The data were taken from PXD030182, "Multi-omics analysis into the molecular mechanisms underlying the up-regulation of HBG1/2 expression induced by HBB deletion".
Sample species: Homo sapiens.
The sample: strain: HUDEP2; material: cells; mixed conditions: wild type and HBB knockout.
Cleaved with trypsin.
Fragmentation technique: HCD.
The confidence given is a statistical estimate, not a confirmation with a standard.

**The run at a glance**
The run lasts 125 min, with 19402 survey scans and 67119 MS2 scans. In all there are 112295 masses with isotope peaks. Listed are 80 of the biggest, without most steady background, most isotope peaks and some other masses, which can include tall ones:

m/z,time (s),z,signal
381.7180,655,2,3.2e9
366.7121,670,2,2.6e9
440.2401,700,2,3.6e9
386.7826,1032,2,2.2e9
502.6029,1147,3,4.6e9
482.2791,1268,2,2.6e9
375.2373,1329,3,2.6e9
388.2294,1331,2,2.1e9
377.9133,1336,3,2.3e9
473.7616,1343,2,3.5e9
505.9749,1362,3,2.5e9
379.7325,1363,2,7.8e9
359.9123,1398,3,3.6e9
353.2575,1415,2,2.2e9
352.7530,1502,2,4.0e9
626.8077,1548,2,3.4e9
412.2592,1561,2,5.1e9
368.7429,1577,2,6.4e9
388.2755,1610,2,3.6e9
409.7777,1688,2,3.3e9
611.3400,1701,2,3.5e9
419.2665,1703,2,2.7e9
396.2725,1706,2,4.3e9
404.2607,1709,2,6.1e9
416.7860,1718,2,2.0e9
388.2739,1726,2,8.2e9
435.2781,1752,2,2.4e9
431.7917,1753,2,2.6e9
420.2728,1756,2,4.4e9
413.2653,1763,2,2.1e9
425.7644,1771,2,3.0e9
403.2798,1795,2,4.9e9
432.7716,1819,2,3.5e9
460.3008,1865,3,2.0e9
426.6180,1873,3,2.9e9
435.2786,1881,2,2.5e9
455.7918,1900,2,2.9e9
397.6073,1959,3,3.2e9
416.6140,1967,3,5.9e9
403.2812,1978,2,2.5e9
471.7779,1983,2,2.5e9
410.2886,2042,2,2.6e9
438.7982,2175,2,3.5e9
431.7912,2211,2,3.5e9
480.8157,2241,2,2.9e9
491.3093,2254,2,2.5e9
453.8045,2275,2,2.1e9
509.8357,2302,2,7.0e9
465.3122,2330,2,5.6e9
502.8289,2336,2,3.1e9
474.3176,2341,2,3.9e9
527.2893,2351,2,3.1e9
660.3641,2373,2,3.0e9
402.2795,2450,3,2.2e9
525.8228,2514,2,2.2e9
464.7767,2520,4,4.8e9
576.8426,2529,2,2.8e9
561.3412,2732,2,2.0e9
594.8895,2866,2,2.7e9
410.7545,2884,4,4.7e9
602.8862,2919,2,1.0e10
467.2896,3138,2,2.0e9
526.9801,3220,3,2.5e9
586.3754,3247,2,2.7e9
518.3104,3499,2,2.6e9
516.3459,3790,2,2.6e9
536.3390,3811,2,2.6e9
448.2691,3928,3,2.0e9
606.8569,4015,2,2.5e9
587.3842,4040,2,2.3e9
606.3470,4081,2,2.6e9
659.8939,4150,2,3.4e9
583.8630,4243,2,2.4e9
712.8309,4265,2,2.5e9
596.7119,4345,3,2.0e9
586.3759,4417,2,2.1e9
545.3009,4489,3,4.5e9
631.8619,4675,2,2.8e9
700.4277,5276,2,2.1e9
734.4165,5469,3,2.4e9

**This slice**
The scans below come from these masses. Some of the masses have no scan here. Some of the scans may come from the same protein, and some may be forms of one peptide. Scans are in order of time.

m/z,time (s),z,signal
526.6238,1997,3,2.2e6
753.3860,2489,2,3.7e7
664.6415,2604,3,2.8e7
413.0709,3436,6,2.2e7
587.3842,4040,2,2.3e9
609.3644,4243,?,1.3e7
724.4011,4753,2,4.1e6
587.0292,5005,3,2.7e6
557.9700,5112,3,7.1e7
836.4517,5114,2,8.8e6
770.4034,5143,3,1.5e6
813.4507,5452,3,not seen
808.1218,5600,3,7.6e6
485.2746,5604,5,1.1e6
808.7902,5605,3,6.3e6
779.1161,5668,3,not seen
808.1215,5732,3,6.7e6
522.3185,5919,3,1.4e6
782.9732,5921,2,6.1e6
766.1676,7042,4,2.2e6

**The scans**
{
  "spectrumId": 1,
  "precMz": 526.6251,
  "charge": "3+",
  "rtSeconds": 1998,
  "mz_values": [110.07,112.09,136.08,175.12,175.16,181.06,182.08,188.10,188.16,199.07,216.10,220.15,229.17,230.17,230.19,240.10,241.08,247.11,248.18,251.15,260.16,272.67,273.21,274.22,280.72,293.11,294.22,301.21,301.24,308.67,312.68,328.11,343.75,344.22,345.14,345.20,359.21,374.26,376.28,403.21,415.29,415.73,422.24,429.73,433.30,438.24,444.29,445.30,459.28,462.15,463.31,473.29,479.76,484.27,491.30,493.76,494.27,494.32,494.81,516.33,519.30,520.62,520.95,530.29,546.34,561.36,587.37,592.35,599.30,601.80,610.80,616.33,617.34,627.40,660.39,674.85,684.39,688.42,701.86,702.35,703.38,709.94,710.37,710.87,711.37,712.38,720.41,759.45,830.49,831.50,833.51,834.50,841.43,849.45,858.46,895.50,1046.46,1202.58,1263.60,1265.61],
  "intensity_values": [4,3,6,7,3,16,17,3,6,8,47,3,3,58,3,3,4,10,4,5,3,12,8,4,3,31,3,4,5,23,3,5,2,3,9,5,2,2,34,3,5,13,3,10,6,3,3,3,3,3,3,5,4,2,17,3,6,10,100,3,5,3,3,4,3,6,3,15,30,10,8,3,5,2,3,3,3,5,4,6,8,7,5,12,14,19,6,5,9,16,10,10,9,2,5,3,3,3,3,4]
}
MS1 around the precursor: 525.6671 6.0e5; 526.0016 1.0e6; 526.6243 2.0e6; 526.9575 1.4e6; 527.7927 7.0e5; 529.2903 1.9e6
Fragment assignments: 112.09 immonium R-NH3, 230.17 intact tag, 251.15 b2++, 308.67 b3++, 345.14 internal QTD, 345.20 b1+, 376.28 y1+, 429.73 b5++, 473.29 y2-H2O+, 484.27 b2-NH3+, 491.30 y2+, 493.76 b6++, 520.62 parent-H2O+++, 520.95 parent-NH3+++, 530.29 y7-H2O++, 592.35 y3+, 599.30 b3-NH3+, 601.80 b8++, 616.33 b3+, 617.34 y8++, 703.38 y4-NH3+, 712.38 b4-NH3+, 720.41 y4+, 841.43 b5-NH3+, 849.45 y5+, 858.46 b5+, 1202.58 b8+
Best hit: [TMT6plex]-DRDLEQTDK[TMT6plex]
Conf.: near certain

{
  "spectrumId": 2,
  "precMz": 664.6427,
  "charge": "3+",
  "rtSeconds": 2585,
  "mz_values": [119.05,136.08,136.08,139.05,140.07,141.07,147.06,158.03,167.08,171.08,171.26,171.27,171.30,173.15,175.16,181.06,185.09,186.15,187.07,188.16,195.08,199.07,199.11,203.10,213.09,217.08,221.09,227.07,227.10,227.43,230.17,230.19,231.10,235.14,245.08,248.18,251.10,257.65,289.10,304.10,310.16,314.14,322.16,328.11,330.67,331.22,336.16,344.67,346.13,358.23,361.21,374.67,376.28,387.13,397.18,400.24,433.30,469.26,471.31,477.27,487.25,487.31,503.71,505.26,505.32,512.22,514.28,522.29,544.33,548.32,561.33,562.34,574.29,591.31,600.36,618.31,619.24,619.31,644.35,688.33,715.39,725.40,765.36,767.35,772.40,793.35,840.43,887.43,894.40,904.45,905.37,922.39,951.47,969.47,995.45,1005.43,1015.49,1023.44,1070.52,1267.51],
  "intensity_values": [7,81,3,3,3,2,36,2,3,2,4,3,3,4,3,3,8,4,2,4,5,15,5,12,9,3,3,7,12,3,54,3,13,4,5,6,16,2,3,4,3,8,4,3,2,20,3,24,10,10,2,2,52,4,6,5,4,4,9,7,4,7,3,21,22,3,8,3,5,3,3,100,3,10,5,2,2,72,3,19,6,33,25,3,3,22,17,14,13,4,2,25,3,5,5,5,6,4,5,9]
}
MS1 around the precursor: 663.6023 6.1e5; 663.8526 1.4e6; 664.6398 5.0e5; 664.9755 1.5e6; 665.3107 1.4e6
Fragment assignments: 136.08 immonium Y, 187.07 internal GE, 203.10 internal ET-CO, 213.09 internal ET-H2O, 217.08 internal ED-CO, 221.09 internal YG, 227.07 internal ED-H2O, 230.17 intact tag, 231.10 internal ET, 245.08 internal ED, 289.10 internal C[+71.0371]N, 304.10 internal C[+71.0371]E, 328.11 internal TED-H2O, 331.22 b1+, 346.13 internal TED, 376.28 y1+, 477.27 a2+, 487.25 b2-H2O+, 487.31 y2-H2O+, 505.26 b2+, 505.32 y2+, 544.33 y3-H2O+, 562.34 y3+, 591.31 a3+, 619.31 b3+, 725.40 y4+, 765.36 a4+, 793.35 b4+, 840.43 y5+, 894.40 a5+, 905.37 b5-NH3+, 922.39 b5+, 951.47 y6-H2O+, 969.47 y6+, 995.45 a6+, 1005.43 b6-H2O+, 1023.44 b6+, 1070.52 y7+, 1267.51 b8+
Best hit: [+229.1629]-TC[+71.0371]NC[+71.0371]ETEDYGEK[+229.1629]
Conf.: very likely

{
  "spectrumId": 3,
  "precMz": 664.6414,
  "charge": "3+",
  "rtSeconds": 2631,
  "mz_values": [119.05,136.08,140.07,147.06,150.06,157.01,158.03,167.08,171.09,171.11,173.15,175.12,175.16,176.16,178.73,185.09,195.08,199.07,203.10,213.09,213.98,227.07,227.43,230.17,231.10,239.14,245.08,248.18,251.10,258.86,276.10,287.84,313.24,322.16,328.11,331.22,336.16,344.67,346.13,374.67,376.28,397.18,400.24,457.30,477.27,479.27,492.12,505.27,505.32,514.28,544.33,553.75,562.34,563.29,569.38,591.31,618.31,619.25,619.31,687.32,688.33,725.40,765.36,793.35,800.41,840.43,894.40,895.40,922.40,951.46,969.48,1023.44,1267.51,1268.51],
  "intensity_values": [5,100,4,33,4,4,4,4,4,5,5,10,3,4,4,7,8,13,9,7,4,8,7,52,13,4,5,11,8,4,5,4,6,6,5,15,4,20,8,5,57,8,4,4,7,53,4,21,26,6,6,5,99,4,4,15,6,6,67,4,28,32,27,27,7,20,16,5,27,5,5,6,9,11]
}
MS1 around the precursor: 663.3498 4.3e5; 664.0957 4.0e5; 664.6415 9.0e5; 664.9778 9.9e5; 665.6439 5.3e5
The same precursor as scan 2. Recurring here: that scan's b6+, b8+, y1+, y2+, y3+, y4+, y5+ and y6+.
Fragment assignments: 136.08 immonium Y, 203.10 internal ET-CO, 213.09 internal ET-H2O, 227.07 internal ED-H2O, 230.17 intact tag, 231.10 internal ET, 245.08 internal ED, 328.11 internal TED-H2O, 331.22 b1+, 346.13 internal TED, 376.28 y1+, 477.27 a2+, 505.27 b2+, 505.32 y2+, 544.33 y3-H2O+, 562.34 y3+, 591.31 a3+, 619.31 b3+, 725.40 y4+, 765.36 a4+, 793.35 b4+, 840.43 y5+, 894.40 a5+, 922.40 b5+, 951.46 y6-H2O+, 969.48 y6+, 1023.44 b6+, 1267.51 b8+, 1268.51 b8+ isotope
Best hit: [+229.1629]-TC[+71.0371]NC[+71.0371]ETEDYGEK[+229.1629]
Conf.: very likely

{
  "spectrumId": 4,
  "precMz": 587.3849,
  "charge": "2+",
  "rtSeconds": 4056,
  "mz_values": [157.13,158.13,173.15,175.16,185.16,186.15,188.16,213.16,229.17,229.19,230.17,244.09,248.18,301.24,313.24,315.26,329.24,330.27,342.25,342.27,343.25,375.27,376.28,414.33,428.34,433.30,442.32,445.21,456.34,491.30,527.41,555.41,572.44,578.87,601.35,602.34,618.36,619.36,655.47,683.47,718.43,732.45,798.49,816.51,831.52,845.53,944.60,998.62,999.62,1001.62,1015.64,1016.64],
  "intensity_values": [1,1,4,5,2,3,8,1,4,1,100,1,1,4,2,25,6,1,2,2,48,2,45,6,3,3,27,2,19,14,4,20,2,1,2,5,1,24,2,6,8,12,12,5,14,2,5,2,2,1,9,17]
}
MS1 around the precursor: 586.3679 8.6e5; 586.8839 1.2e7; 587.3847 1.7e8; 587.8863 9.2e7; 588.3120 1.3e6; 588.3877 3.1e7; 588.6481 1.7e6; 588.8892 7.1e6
Fragment assignments: 230.17 intact tag, 244.09 internal GEG, 301.24 a1+, 329.24 b1+, 376.28 y1+, 414.33 a2+, 433.30 y2+, 442.32 b2+, 527.41 a3+, 555.41 b3+, 578.87 parent-NH3++, 601.35 y4-H2O+, 602.34 y4-NH3+, 619.36 y4+, 732.45 y5+, 798.49 b6+, 845.53 y6+
Best hit: [TMT6plex]-VILGEGK[TMT6plex]
Conf.: very likely

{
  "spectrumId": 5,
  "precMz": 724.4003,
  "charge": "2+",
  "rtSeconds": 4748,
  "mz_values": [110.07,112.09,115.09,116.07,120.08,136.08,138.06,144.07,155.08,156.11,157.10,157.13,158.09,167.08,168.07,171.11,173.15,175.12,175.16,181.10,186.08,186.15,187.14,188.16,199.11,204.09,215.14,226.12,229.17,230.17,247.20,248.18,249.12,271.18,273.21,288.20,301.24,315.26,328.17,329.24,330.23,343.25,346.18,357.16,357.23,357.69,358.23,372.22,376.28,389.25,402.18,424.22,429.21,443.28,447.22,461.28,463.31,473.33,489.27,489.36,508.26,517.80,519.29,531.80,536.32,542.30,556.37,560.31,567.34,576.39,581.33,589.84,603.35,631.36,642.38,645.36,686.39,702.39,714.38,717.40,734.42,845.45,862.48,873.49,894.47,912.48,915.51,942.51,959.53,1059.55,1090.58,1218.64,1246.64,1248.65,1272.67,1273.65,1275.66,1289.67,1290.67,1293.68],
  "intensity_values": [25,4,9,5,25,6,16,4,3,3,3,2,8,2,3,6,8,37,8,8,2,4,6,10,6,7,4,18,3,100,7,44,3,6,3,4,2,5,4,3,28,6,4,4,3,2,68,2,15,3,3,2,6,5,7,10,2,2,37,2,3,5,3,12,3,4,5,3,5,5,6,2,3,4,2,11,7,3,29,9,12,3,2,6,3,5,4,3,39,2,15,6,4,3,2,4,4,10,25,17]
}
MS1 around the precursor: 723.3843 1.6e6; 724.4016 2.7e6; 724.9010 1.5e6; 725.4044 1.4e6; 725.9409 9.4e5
Fragment assignments: 112.09 immonium R-NH3, 120.08 immonium F, 158.09 y1-NH3+, 175.12 y1+, 230.17 intact tag, 271.18 y2-NH3+, 288.20 y2+, 328.17 internal PTF-H2O, 330.23 a1+, 346.18 internal PTF, 357.16 internal MPQ, 358.23 b1+, 372.22 y3-NH3+, 389.25 y3+, 424.22 internal PQPT, 447.22 internal PTFT, 461.28 a2+, 489.27 b2+, 519.29 y4-NH3+, 536.32 y4+, 560.31 internal PTFTL, 686.39 a4+, 714.38 b4+, 717.40 y6-NH3+, 734.42 y6+, 845.45 y7-NH3+, 862.48 y7+, 894.47 b6-H2O+, 912.48 b6+, 942.51 y8-NH3+, 959.53 y8+, 1059.55 b7+, 1090.58 y9+
Best hit: [TMT6plex]-QMPQPTFTLR
Conf.: near certain

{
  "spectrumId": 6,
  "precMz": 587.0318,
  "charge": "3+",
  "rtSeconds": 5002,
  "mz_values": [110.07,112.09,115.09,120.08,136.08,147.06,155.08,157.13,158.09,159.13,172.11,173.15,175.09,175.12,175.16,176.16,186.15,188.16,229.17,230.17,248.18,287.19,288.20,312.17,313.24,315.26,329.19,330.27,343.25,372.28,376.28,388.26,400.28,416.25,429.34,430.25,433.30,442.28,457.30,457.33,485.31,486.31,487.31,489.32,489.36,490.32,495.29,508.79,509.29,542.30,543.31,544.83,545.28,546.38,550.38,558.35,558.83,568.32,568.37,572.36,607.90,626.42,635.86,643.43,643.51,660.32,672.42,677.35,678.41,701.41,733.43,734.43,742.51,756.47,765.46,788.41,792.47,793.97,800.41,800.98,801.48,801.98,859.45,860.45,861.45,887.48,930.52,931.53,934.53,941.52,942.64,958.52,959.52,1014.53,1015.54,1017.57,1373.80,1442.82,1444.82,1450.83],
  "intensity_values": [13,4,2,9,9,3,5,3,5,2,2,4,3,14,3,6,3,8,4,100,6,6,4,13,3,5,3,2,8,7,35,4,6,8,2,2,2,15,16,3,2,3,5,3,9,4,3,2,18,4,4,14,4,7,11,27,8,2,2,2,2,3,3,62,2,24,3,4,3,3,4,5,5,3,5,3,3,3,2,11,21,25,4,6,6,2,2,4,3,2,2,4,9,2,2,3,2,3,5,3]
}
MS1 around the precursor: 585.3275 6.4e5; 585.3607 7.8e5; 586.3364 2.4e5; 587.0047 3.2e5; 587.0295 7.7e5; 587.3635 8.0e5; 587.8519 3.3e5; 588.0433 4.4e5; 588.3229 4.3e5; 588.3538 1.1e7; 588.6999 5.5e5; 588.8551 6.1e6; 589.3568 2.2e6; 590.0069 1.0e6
Fragment assignments: 230.17 intact tag, 376.28 y1+, 388.26 a1+, 416.25 b1+, 489.36 y2+, 509.29 b4++, 546.38 y3+, 550.38 y6++, 558.83 b5++, 572.36 internal DK[TMT6plex]V, 607.90 y7++, 635.86 b7++, 643.43 y4+, 660.32 b3+, 672.42 y8++, 701.41 internal EDK[TMT6plex]V, 742.51 y5+
Best hit: [TMT6plex]-WEDK[TMT6plex]VPGLK[TMT6plex]
Conf.: near certain

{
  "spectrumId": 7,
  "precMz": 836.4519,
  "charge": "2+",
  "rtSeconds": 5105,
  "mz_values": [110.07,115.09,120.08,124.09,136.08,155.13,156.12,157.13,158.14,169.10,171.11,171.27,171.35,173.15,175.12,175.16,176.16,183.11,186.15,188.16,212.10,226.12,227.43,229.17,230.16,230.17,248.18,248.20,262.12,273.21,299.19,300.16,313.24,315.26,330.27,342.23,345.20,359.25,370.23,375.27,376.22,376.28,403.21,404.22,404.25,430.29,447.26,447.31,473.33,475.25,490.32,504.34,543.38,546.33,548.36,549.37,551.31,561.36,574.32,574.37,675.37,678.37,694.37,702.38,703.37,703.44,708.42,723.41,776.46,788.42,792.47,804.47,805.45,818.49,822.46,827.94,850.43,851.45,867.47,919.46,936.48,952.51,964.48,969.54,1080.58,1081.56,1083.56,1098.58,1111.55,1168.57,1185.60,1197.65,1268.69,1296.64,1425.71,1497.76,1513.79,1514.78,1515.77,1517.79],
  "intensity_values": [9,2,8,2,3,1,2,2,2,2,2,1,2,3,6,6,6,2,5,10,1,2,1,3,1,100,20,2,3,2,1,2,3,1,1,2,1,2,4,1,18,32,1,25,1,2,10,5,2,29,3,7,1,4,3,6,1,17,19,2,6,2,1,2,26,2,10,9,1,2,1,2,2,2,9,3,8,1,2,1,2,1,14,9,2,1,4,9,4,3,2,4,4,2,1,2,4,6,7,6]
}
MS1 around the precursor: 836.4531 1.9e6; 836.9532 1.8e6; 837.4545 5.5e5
Fragment assignments: 120.08 immonium F, 171.11 internal AV, 230.17 intact tag, 262.12 internal FN, 300.16 internal AVE, 359.25 y1-NH3+, 376.22 a1+, 376.28 y1+, 404.22 b1+, 447.26 a2+, 475.25 b2+, 504.34 y2+, 546.33 a3+, 561.36 y3+, 574.32 b3+, 675.37 a4+, 703.37 b4+, 708.42 y4+, 805.45 y5-NH3+, 822.46 y5+, 827.94 parent-NH3++, 850.43 b5+, 936.48 a6+, 952.51 y6-NH3+, 964.48 b6+, 969.54 y6+, 1098.58 y7+, 1111.55 b7+, 1168.57 b8+, 1197.65 y8+, 1268.69 y9+
Best hit: [+229.1629]-C[+71.0371]AVEFNFGQK[+229.1629]
Conf.: very likely

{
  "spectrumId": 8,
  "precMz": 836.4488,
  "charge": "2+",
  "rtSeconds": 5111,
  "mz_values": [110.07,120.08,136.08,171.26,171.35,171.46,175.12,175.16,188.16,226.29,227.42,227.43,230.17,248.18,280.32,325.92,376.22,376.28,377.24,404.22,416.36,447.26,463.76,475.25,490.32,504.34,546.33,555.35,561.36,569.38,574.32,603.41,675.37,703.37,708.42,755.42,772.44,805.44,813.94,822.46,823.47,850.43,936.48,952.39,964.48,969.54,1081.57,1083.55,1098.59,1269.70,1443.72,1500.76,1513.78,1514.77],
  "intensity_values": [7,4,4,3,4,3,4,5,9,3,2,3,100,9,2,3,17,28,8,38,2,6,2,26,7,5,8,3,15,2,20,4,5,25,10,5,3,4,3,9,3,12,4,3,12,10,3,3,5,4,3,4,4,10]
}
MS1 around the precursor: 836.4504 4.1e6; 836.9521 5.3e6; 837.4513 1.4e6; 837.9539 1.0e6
The same precursor as scan 7 and at about the same time. Recurring here: that scan's b5+, b6+, y1+, y2+, y3+, y4+, y6+ and y7+.
Fragment assignments: 120.08 immonium F, 230.17 intact tag, 376.22 a1+, 376.28 y1+, 404.22 b1+, 447.26 a2+, 475.25 b2+, 504.34 y2+, 546.33 a3+, 561.36 y3+, 574.32 b3+, 675.37 a4+, 703.37 b4+, 708.42 y4+, 805.44 y5-NH3+, 850.43 b5+, 964.48 b6+, 969.54 y6+, 1098.59 y7+
Best hit: [+229.1629]-C[+71.0371]AVEFNFGQK[+229.1629]
Conf.: very likely

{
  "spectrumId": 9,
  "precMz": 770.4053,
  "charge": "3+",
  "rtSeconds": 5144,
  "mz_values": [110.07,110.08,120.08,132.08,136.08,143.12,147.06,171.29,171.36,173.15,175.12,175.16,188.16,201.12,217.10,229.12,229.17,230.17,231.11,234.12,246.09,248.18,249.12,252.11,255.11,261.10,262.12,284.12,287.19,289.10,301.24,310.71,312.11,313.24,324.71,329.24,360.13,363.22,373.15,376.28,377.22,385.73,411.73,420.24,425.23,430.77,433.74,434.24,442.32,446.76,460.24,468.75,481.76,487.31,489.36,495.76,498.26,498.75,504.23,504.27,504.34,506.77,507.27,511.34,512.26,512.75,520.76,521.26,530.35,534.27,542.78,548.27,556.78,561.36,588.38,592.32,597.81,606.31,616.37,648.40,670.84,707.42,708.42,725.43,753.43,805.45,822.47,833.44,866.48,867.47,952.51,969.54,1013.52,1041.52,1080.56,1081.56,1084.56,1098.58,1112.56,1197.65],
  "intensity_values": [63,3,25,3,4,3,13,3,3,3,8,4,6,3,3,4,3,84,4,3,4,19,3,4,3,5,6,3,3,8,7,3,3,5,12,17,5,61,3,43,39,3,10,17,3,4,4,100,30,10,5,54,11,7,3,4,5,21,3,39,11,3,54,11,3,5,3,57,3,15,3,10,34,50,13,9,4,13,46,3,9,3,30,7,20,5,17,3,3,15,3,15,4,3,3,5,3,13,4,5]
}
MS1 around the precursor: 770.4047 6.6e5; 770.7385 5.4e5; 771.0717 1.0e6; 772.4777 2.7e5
Against scan 7, this peptide measures about 637.30 Da heavier. Recurring here: scan 7's y1+, y2+, y3+, y4+, y5+, y6+, y7+ and y8+. Shifted by that mass: scan 7's b1+ to 1041.52 (b6+ here), b2+ to 1112.56 (b7+ here).
Fragment assignments: 110.07 immonium H, 120.08 immonium F, 201.12 internal VE-CO, 229.12 internal VE, 230.17 intact tag, 234.12 internal FN-CO, 246.09 internal C[+71.0371]A, 252.11 internal HN, 261.10 internal NC[+71.0371]-CO, 262.12 internal FN, 284.12 internal C[+71.0371]H-CO, 289.10 internal NC[+71.0371], 301.24 a1+, 312.11 internal C[+71.0371]H, 329.24 b1+, 360.13 internal NC[+71.0371]A, 376.28 y1+, 377.22 b4++, 425.23 b5-H2O++, 434.24 b5++, 442.32 b2+, 487.31 y2-NH3+, 504.34 y2+, 512.26 b6-H2O++, 512.75 b6-NH3++, 521.26 b6++, 548.27 b7-NH3++, 556.78 b7++, 561.36 y3+, 588.38 a3+, 597.81 b8-NH3++, 606.31 b8++, 616.37 b3+, 670.84 b9++, 708.42 y4+, 725.43 a4+, 753.43 b4+, 805.45 y5-NH3+, 822.47 y5+, 867.47 b5+, 952.51 y6-NH3+, 969.54 y6+, 1013.52 a6+, 1041.52 b6+, 1080.56 y7-H2O+, 1081.56 y7-NH3+, 1084.56 a7+, 1098.58 y7+, 1112.56 b7+, 1197.65 y8+
Best hit: [+229.1629]-VLC[+71.0371]HNC[+71.0371]AVEFNFGQK[+229.1629]
Conf.: very likely

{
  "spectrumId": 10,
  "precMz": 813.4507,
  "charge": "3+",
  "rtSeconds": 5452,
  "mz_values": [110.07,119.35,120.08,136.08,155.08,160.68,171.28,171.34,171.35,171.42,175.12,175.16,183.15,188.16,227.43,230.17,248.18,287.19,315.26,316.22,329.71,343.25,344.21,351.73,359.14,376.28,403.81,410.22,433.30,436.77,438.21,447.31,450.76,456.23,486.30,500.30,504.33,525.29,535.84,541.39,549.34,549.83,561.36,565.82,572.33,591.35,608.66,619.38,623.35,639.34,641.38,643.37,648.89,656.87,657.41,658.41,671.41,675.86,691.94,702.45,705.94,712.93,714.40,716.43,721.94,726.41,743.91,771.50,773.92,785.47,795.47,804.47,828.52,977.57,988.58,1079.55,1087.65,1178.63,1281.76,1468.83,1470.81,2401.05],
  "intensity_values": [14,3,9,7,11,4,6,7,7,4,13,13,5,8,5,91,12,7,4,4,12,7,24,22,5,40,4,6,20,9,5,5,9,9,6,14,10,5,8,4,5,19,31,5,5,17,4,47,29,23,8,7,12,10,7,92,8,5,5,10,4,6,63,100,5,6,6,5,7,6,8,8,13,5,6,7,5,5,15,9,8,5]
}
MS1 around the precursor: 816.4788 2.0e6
Fragment assignments: 230.17 intact tag, 329.71 y5++, 351.73 b2++, 376.28 y1+, 433.30 y2+, 504.33 y3+, 561.36 y4+, 641.38 y5-NH3+, 658.41 y5+, 675.86 b7++, 702.45 b2+, 771.50 y6+, 828.52 y7+
Best hit: [+229.1629]-K[+229.1629]DC[+71.0371]EVVM[+15.9949]M[+15.9949]IGLPGAGK[+229.1629]
Conf.: very likely

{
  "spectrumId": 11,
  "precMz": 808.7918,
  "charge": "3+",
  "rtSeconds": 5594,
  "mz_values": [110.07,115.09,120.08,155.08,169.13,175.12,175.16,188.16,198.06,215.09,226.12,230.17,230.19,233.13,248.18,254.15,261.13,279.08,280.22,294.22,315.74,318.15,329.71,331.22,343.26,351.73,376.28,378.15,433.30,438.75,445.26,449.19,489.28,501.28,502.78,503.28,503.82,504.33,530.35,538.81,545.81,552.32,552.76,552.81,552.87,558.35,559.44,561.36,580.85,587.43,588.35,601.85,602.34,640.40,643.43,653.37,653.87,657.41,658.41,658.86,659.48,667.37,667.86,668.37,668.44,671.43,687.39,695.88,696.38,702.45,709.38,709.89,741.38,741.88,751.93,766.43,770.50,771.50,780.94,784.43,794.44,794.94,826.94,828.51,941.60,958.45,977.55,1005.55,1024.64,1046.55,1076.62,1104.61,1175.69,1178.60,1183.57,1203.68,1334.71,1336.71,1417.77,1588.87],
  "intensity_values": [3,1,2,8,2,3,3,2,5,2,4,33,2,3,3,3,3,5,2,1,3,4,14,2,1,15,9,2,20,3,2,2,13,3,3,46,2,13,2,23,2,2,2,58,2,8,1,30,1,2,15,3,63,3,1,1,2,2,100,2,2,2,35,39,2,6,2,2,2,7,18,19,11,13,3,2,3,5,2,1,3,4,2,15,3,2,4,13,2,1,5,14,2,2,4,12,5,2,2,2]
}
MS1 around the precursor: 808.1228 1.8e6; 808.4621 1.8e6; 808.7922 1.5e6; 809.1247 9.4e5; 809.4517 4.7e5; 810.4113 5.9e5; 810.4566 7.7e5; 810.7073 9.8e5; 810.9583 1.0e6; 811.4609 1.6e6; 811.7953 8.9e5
Fragment assignments: 155.08 internal PG, 226.12 internal PGA, 230.17 intact tag, 233.13 internal M[+15.9949]I-CO, 261.13 internal M[+15.9949]I, 279.08 internal MM[+15.9949], 294.22 b1++, 318.15 internal M[+15.9949]IG, 329.71 y5++, 351.73 b2++, 376.28 y1+, 378.15 internal VMM[+15.9949], 433.30 y2+, 438.75 b3++, 449.19 internal MM[+15.9949]IG, 503.28 b4++, 504.33 y3+, 552.81 b5++, 559.44 a1+, 561.36 y4+, 587.43 b1+, 602.34 b6++, 658.41 y5+, 658.86 b7-H2O++, 667.86 b7++, 668.37 b7++ isotope, 702.45 b2+, 741.38 b8++, 741.88 b8++ isotope, 771.50 y6+, 828.51 y7+, 941.60 y8+, 977.55 a4+, 1005.55 b4+, 1024.64 y9-CH4SO+, 1076.62 a5+, 1104.61 b5+, 1175.69 a6+, 1203.68 b6+, 1334.71 b7+
Best hit: [+229.1629]-K[+229.1629]DC[+71.0371]EVVMM[+15.9949]IGLPGAGK[+229.1629] via the M+2 peak
Conf.: very likely

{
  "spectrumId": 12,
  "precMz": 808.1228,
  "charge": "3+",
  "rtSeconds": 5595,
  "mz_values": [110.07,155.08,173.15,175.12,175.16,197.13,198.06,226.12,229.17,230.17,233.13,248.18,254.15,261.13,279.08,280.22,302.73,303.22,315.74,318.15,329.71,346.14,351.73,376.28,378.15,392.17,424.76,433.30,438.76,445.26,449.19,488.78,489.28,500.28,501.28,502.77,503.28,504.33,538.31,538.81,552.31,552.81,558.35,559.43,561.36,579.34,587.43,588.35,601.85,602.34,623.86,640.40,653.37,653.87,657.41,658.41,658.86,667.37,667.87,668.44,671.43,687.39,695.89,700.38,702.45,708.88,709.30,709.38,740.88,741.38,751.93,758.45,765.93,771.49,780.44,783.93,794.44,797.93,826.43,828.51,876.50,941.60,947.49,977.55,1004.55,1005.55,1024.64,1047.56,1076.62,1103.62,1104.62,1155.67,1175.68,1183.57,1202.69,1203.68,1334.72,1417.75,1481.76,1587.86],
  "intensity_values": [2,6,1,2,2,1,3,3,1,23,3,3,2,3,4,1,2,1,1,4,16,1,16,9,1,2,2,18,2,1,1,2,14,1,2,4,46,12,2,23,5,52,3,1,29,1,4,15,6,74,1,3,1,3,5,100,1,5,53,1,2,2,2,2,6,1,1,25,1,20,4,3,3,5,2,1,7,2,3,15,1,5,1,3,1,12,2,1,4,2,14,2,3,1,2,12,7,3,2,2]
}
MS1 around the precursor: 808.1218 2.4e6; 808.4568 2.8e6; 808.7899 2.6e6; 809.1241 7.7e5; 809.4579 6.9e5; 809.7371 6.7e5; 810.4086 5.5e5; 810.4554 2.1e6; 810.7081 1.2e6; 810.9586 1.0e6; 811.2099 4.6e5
Relative to scan 10, the neutral mass is about 15.98 Da lighter. Shared peaks include that scan's y1+, y2+, y3+, y4+, y5+, y5++, y6+ and y7+. Moved by the same mass, divided by the ion's charge: that scan's b7++ to 667.87.
Fragment assignments: 155.08 internal PG, 226.12 internal PGA, 230.17 intact tag, 233.13 internal M[+15.9949]I-CO, 261.13 internal M[+15.9949]I, 279.08 internal MM[+15.9949], 318.15 internal M[+15.9949]IG, 329.71 y5++, 351.73 b2++, 376.28 y1+, 378.15 internal VMM[+15.9949], 392.17 internal MM[+15.9949]I, 433.30 y2+, 438.76 b3++, 449.19 internal MM[+15.9949]IG, 503.28 b4++, 504.33 y3+, 552.81 b5++, 559.43 a1+, 561.36 y4+, 587.43 b1+, 602.34 b6++, 658.41 y5+, 658.86 b7-H2O++, 667.87 b7++, 702.45 b2+, 741.38 b8++, 771.49 y6+, 797.93 b9++, 826.43 b10++, 828.51 y7+, 876.50 b3+, 941.60 y8+, 977.55 a4+, 1005.55 b4+, 1024.64 y9-CH4SO+, 1076.62 a5+, 1104.62 b5+, 1155.67 y10-CH4SO+, 1175.68 a6+, 1203.68 b6+, 1334.72 b7+, 1417.75 b8-CH4SO+, 1481.76 b8+, 1587.86 b10-CH4SO+
Best hit: [+229.1629]-K[+229.1629]DC[+71.0371]EVVMM[+15.9949]IGLPGAGK[+229.1629]
Conf.: very likely

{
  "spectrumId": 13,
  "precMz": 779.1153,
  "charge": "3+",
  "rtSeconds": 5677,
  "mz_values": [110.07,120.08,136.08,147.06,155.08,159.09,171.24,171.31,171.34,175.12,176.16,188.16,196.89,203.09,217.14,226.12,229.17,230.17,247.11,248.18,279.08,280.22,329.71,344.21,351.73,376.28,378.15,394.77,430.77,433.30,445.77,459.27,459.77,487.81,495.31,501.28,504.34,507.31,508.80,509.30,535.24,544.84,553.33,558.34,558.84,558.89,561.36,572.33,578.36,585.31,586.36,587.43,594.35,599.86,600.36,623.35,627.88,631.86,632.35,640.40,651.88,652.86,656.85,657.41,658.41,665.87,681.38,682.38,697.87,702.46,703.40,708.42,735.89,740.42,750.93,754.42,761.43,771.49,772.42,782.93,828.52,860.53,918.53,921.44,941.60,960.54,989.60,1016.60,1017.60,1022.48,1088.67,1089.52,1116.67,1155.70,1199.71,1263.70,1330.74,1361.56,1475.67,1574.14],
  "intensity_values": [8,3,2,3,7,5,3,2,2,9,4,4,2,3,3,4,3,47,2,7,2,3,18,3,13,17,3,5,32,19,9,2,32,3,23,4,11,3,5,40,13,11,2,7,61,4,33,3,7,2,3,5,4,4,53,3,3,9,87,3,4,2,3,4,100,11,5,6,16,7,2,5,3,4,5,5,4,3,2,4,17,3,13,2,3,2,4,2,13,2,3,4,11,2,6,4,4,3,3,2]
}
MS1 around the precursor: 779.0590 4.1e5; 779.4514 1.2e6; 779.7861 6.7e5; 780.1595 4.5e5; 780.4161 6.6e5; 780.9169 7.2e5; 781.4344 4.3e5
Relative to scan 12, the neutral mass is about 87.02 Da lighter. Recurring here: that scan's y2+, y3+, y4+, y5+, y5++, y6+, y7+ and y8+. Moved by the same mass, divided by the ion's charge: scan 12's b8++ to 697.87, b9++ to 754.42, b10++ to 782.93.
Fragment assignments: 226.12 internal PGA, 230.17 intact tag, 329.71 y5++, 351.73 b2++, 376.28 y1+, 433.30 y2+, 504.34 y3+, 561.36 y4+, 587.43 b1+, 651.88 y11++, 658.41 y5+, 697.87 b8++, 702.46 b2+, 754.42 b9++, 771.49 y6+, 782.93 b10++, 828.52 y7+, 941.60 y8+
Best hit: [+229.1629]-K[+229.1629]DCEVVMMIGLPGAGK[+229.1629]
Conf.: very likely

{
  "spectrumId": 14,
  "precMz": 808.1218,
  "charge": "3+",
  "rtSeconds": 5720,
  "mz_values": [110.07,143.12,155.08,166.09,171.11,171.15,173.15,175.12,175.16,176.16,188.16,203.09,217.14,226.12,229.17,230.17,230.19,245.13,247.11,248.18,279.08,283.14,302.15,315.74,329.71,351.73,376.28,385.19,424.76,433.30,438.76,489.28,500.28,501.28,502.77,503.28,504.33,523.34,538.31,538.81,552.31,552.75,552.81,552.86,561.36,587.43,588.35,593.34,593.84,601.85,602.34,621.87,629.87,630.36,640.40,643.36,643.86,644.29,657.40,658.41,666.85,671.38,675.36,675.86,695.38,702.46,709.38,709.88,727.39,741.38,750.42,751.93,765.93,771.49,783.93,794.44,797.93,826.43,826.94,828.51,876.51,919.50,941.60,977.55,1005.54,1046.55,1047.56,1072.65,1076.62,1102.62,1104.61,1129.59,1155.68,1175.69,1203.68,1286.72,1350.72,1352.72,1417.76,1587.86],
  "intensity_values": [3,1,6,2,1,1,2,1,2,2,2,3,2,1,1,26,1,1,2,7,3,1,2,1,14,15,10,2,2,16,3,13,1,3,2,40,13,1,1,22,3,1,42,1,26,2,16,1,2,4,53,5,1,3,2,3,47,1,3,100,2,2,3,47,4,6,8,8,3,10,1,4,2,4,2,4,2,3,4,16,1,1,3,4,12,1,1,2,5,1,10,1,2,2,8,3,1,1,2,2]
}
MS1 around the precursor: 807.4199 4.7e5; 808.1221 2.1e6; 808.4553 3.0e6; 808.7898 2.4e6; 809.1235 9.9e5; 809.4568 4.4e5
Same precursor as scan 12, but 2 min later. A modification may sit on another residue here, which would move the fragments between the two sites. The peaks in common include scan 12's y2+, y3+, y4+, y5+, y5++, y6+, y7+ and y8+.
Fragment assignments: 143.12 internal IG-CO, 155.08 internal PG, 171.11 internal IG, 217.14 internal MI-CO, 226.12 internal PGA, 230.17 intact tag, 245.13 internal MI, 247.11 internal VM[+15.9949], 279.08 internal M[+15.9949]M, 283.14 internal PGAG, 302.15 internal MIG, 329.71 y5++, 351.73 b2++, 376.28 y1+, 433.30 y2+, 438.76 b3++, 503.28 b4++, 504.33 y3+, 552.81 b5++, 561.36 y4+, 587.43 b1+, 593.34 b6-H2O++, 593.84 b6-H2O++ isotope, 602.34 b6++, 658.41 y5+, 666.85 b7-H2O++, 675.86 b7++, 702.46 b2+, 741.38 b8++, 771.49 y6+, 797.93 b9++, 826.43 b10++, 826.94 b10++ isotope, 828.51 y7+, 876.51 b3+, 941.60 y8+, 977.55 a4+, 1005.54 b4+, 1072.65 y9+, 1076.62 a5+, 1104.61 b5+, 1155.68 y10-CH4SO+, 1175.69 a6+, 1203.68 b6+, 1286.72 b7-CH4SO+, 1350.72 b7+, 1417.76 b8-CH4SO+, 1587.86 b10-CH4SO+
Best hit: [+229.1629]-K[+229.1629]DC[+71.0371]EVVM[+15.9949]MIGLPGAGK[+229.1629]
Conf.: very likely

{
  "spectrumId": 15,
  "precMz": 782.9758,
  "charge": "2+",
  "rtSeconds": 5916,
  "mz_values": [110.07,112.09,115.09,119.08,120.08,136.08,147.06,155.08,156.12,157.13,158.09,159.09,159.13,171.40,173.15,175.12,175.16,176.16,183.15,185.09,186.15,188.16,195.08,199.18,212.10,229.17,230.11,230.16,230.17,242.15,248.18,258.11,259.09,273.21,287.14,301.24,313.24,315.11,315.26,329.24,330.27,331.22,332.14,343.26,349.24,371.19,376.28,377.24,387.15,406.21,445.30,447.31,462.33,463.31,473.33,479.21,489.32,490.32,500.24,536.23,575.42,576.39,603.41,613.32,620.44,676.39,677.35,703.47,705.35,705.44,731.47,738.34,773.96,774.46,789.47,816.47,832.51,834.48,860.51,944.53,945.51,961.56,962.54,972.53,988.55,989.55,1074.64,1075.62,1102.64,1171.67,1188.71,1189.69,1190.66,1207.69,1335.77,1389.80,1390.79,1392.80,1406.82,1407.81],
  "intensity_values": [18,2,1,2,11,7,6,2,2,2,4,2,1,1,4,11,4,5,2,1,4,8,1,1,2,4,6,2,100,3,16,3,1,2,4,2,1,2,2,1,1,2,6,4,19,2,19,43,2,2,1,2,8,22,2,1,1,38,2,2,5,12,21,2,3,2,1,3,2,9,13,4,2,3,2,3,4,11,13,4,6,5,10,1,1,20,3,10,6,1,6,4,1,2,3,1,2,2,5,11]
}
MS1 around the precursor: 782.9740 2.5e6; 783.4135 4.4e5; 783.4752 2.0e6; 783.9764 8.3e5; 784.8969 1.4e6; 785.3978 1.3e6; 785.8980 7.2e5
Fragment assignments: 120.08 immonium F, 230.11 internal QE-CO, 230.17 intact tag, 242.15 internal LQ, 258.11 internal QE, 259.09 internal EE, 349.24 a1+, 371.19 internal LQE, 376.28 y1+, 377.24 b1+, 387.15 internal QEE, 445.30 y2-H2O+, 462.33 a2+, 463.31 y2+, 490.32 b2+, 500.24 internal LQEE, 575.42 a3+, 576.39 y3+, 603.41 b3+, 703.47 a4+, 705.44 y4+, 731.47 b4+, 773.96 parent-H2O++, 774.46 parent-NH3++, 816.47 y5-H2O+, 832.51 a5+, 834.48 y5+, 860.51 b5+, 944.53 y6-H2O+, 945.51 y6-NH3+, 961.56 a6+, 962.54 y6+, 972.53 b6-NH3+, 989.55 b6+, 1074.64 a7+, 1075.62 y7+, 1102.64 b7+, 1188.71 y8+
Best hit: [TMT6plex]-FLLQEEISK[TMT6plex]
Conf.: near certain

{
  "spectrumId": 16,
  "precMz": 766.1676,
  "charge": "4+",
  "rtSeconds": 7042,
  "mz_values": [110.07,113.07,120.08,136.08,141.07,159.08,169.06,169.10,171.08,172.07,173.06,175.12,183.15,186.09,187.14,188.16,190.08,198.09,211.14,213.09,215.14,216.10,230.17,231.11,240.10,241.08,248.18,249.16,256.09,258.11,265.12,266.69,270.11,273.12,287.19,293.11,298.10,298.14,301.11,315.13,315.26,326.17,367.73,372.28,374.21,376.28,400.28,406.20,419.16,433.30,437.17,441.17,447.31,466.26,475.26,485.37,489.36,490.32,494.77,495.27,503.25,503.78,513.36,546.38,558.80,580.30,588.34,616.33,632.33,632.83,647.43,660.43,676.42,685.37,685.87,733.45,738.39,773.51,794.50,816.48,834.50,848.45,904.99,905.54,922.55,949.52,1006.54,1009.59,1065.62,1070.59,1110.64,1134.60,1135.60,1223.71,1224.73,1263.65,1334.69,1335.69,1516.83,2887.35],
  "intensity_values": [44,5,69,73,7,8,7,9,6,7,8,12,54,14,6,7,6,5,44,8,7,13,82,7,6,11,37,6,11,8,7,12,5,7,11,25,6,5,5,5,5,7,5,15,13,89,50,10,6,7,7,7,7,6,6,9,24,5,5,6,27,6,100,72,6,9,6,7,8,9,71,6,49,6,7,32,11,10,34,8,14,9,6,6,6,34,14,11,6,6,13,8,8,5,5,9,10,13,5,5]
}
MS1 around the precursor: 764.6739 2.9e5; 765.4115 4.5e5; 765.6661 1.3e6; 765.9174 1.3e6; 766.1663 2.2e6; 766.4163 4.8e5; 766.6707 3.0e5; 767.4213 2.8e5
Fragment assignments: 120.08 immonium F, 136.08 immonium Y, 141.07 internal GT-H2O, 159.08 internal GT, 169.10 internal AP, 173.06 internal DG, 183.15 internal PI-CO, 186.09 internal GQ, 187.14 internal LT-CO, 198.09 internal SQ-H2O, 211.14 internal PI, 215.14 internal LT, 216.10 internal SQ, 230.17 intact tag, 240.10 internal QE-H2O, 258.11 internal QE, 265.12 internal YE-CO, 287.19 b1+, 293.11 internal YE, 298.14 internal EAP, 301.11 internal DGQ, 315.13 internal GQE, 372.28 a2+, 374.21 internal PIY, 376.28 y1+, 400.28 b2+, 406.20 internal IYE, 437.17 internal YGTD, 485.37 a3+, 489.36 y2+, 503.25 internal PIYE, 513.36 b3+, 546.38 y3+, 616.33 internal PIYEL, 647.43 y4+, 676.42 b4+, 733.45 b5+, 794.50 y5+, 816.48 b6-H2O+, 834.50 b6+, 905.54 y6-NH3+, 922.55 y6+, 949.52 b7+, 1006.54 b8+, 1009.59 y7+, 1110.64 y8+, 1134.60 b9+, 1135.60 b9+ isotope, 1263.65 b10+, 1334.69 b11+, 1335.69 b11+ isotope
Best hit: [TMT6plex]-GIIYGTDGQEAPIYELTSQFTGLK[TMT6plex] via the M+2 peak
Conf.: near certain

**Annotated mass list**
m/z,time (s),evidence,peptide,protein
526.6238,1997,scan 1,[TMT6plex]-DRDLEQTDK[TMT6plex],MAP1A
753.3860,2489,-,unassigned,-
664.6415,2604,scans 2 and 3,[+229.1629]-TC[+71.0371]NC[+71.0371]ETEDYGEK[+229.1629],HNRNPU
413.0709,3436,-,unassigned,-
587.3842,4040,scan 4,[TMT6plex]-VILGEGK[TMT6plex],CASP8
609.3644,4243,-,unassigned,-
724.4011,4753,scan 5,[TMT6plex]-QMPQPTFTLR,CASP8
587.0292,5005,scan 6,[TMT6plex]-WEDK[TMT6plex]VPGLK[TMT6plex],MAP1A
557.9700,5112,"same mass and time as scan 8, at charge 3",[+229.1629]-C[+71.0371]AVEFNFGQK[+229.1629],HNRNPU
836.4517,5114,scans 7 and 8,[+229.1629]-C[+71.0371]AVEFNFGQK[+229.1629],HNRNPU
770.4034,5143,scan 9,[+229.1629]-VLC[+71.0371]HNC[+71.0371]AVEFNFGQK[+229.1629],HNRNPU
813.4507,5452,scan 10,[+229.1629]-K[+229.1629]DC[+71.0371]EVVM[+15.9949]M[+15.9949]IGLPGAGK[+229.1629],HNRNPU
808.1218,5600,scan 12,[+229.1629]-K[+229.1629]DC[+71.0371]EVVMM[+15.9949]IGLPGAGK[+229.1629],HNRNPU
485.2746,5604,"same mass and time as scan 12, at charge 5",[+229.1629]-K[+229.1629]DC[+71.0371]EVVMM[+15.9949]IGLPGAGK[+229.1629],HNRNPU
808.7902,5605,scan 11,[+229.1629]-K[+229.1629]DC[+71.0371]EVVMM[+15.9949]IGLPGAGK[+229.1629] via the M+2 peak,HNRNPU
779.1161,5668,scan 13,[+229.1629]-K[+229.1629]DCEVVMMIGLPGAGK[+229.1629],HNRNPU
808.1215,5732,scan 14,[+229.1629]-K[+229.1629]DC[+71.0371]EVVM[+15.9949]MIGLPGAGK[+229.1629],HNRNPU
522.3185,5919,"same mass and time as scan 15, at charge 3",[TMT6plex]-FLLQEEISK[TMT6plex],CASP8
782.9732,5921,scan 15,[TMT6plex]-FLLQEEISK[TMT6plex],CASP8
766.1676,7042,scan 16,[TMT6plex]-GIIYGTDGQEAPIYELTSQFTGLK[TMT6plex] via the M+2 peak,CASP8

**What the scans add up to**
- Scans 1 and 6: 2 peptides of Microtubule-associated protein 1A (MAP1A, P78559). These scans cover residues 1342-1350 and 1520-1528 of its 2803 residues.
- Scans 2, 3, 7, 8, 9, 10, 11, 12, 13 and 14: 4 peptides of Heterogeneous nuclear ribonucleoprotein U (HNRNPU, Q00839). These scans cover residues 388-399, 448-462 and 495-510 of its 825 residues.
- Scans 4, 5, 15 and 16: 4 peptides of Caspase-8 (CASP8, Q14790). These scans cover residues 122-130, 150-156, 321-344 and 462-471 of its 479 residues.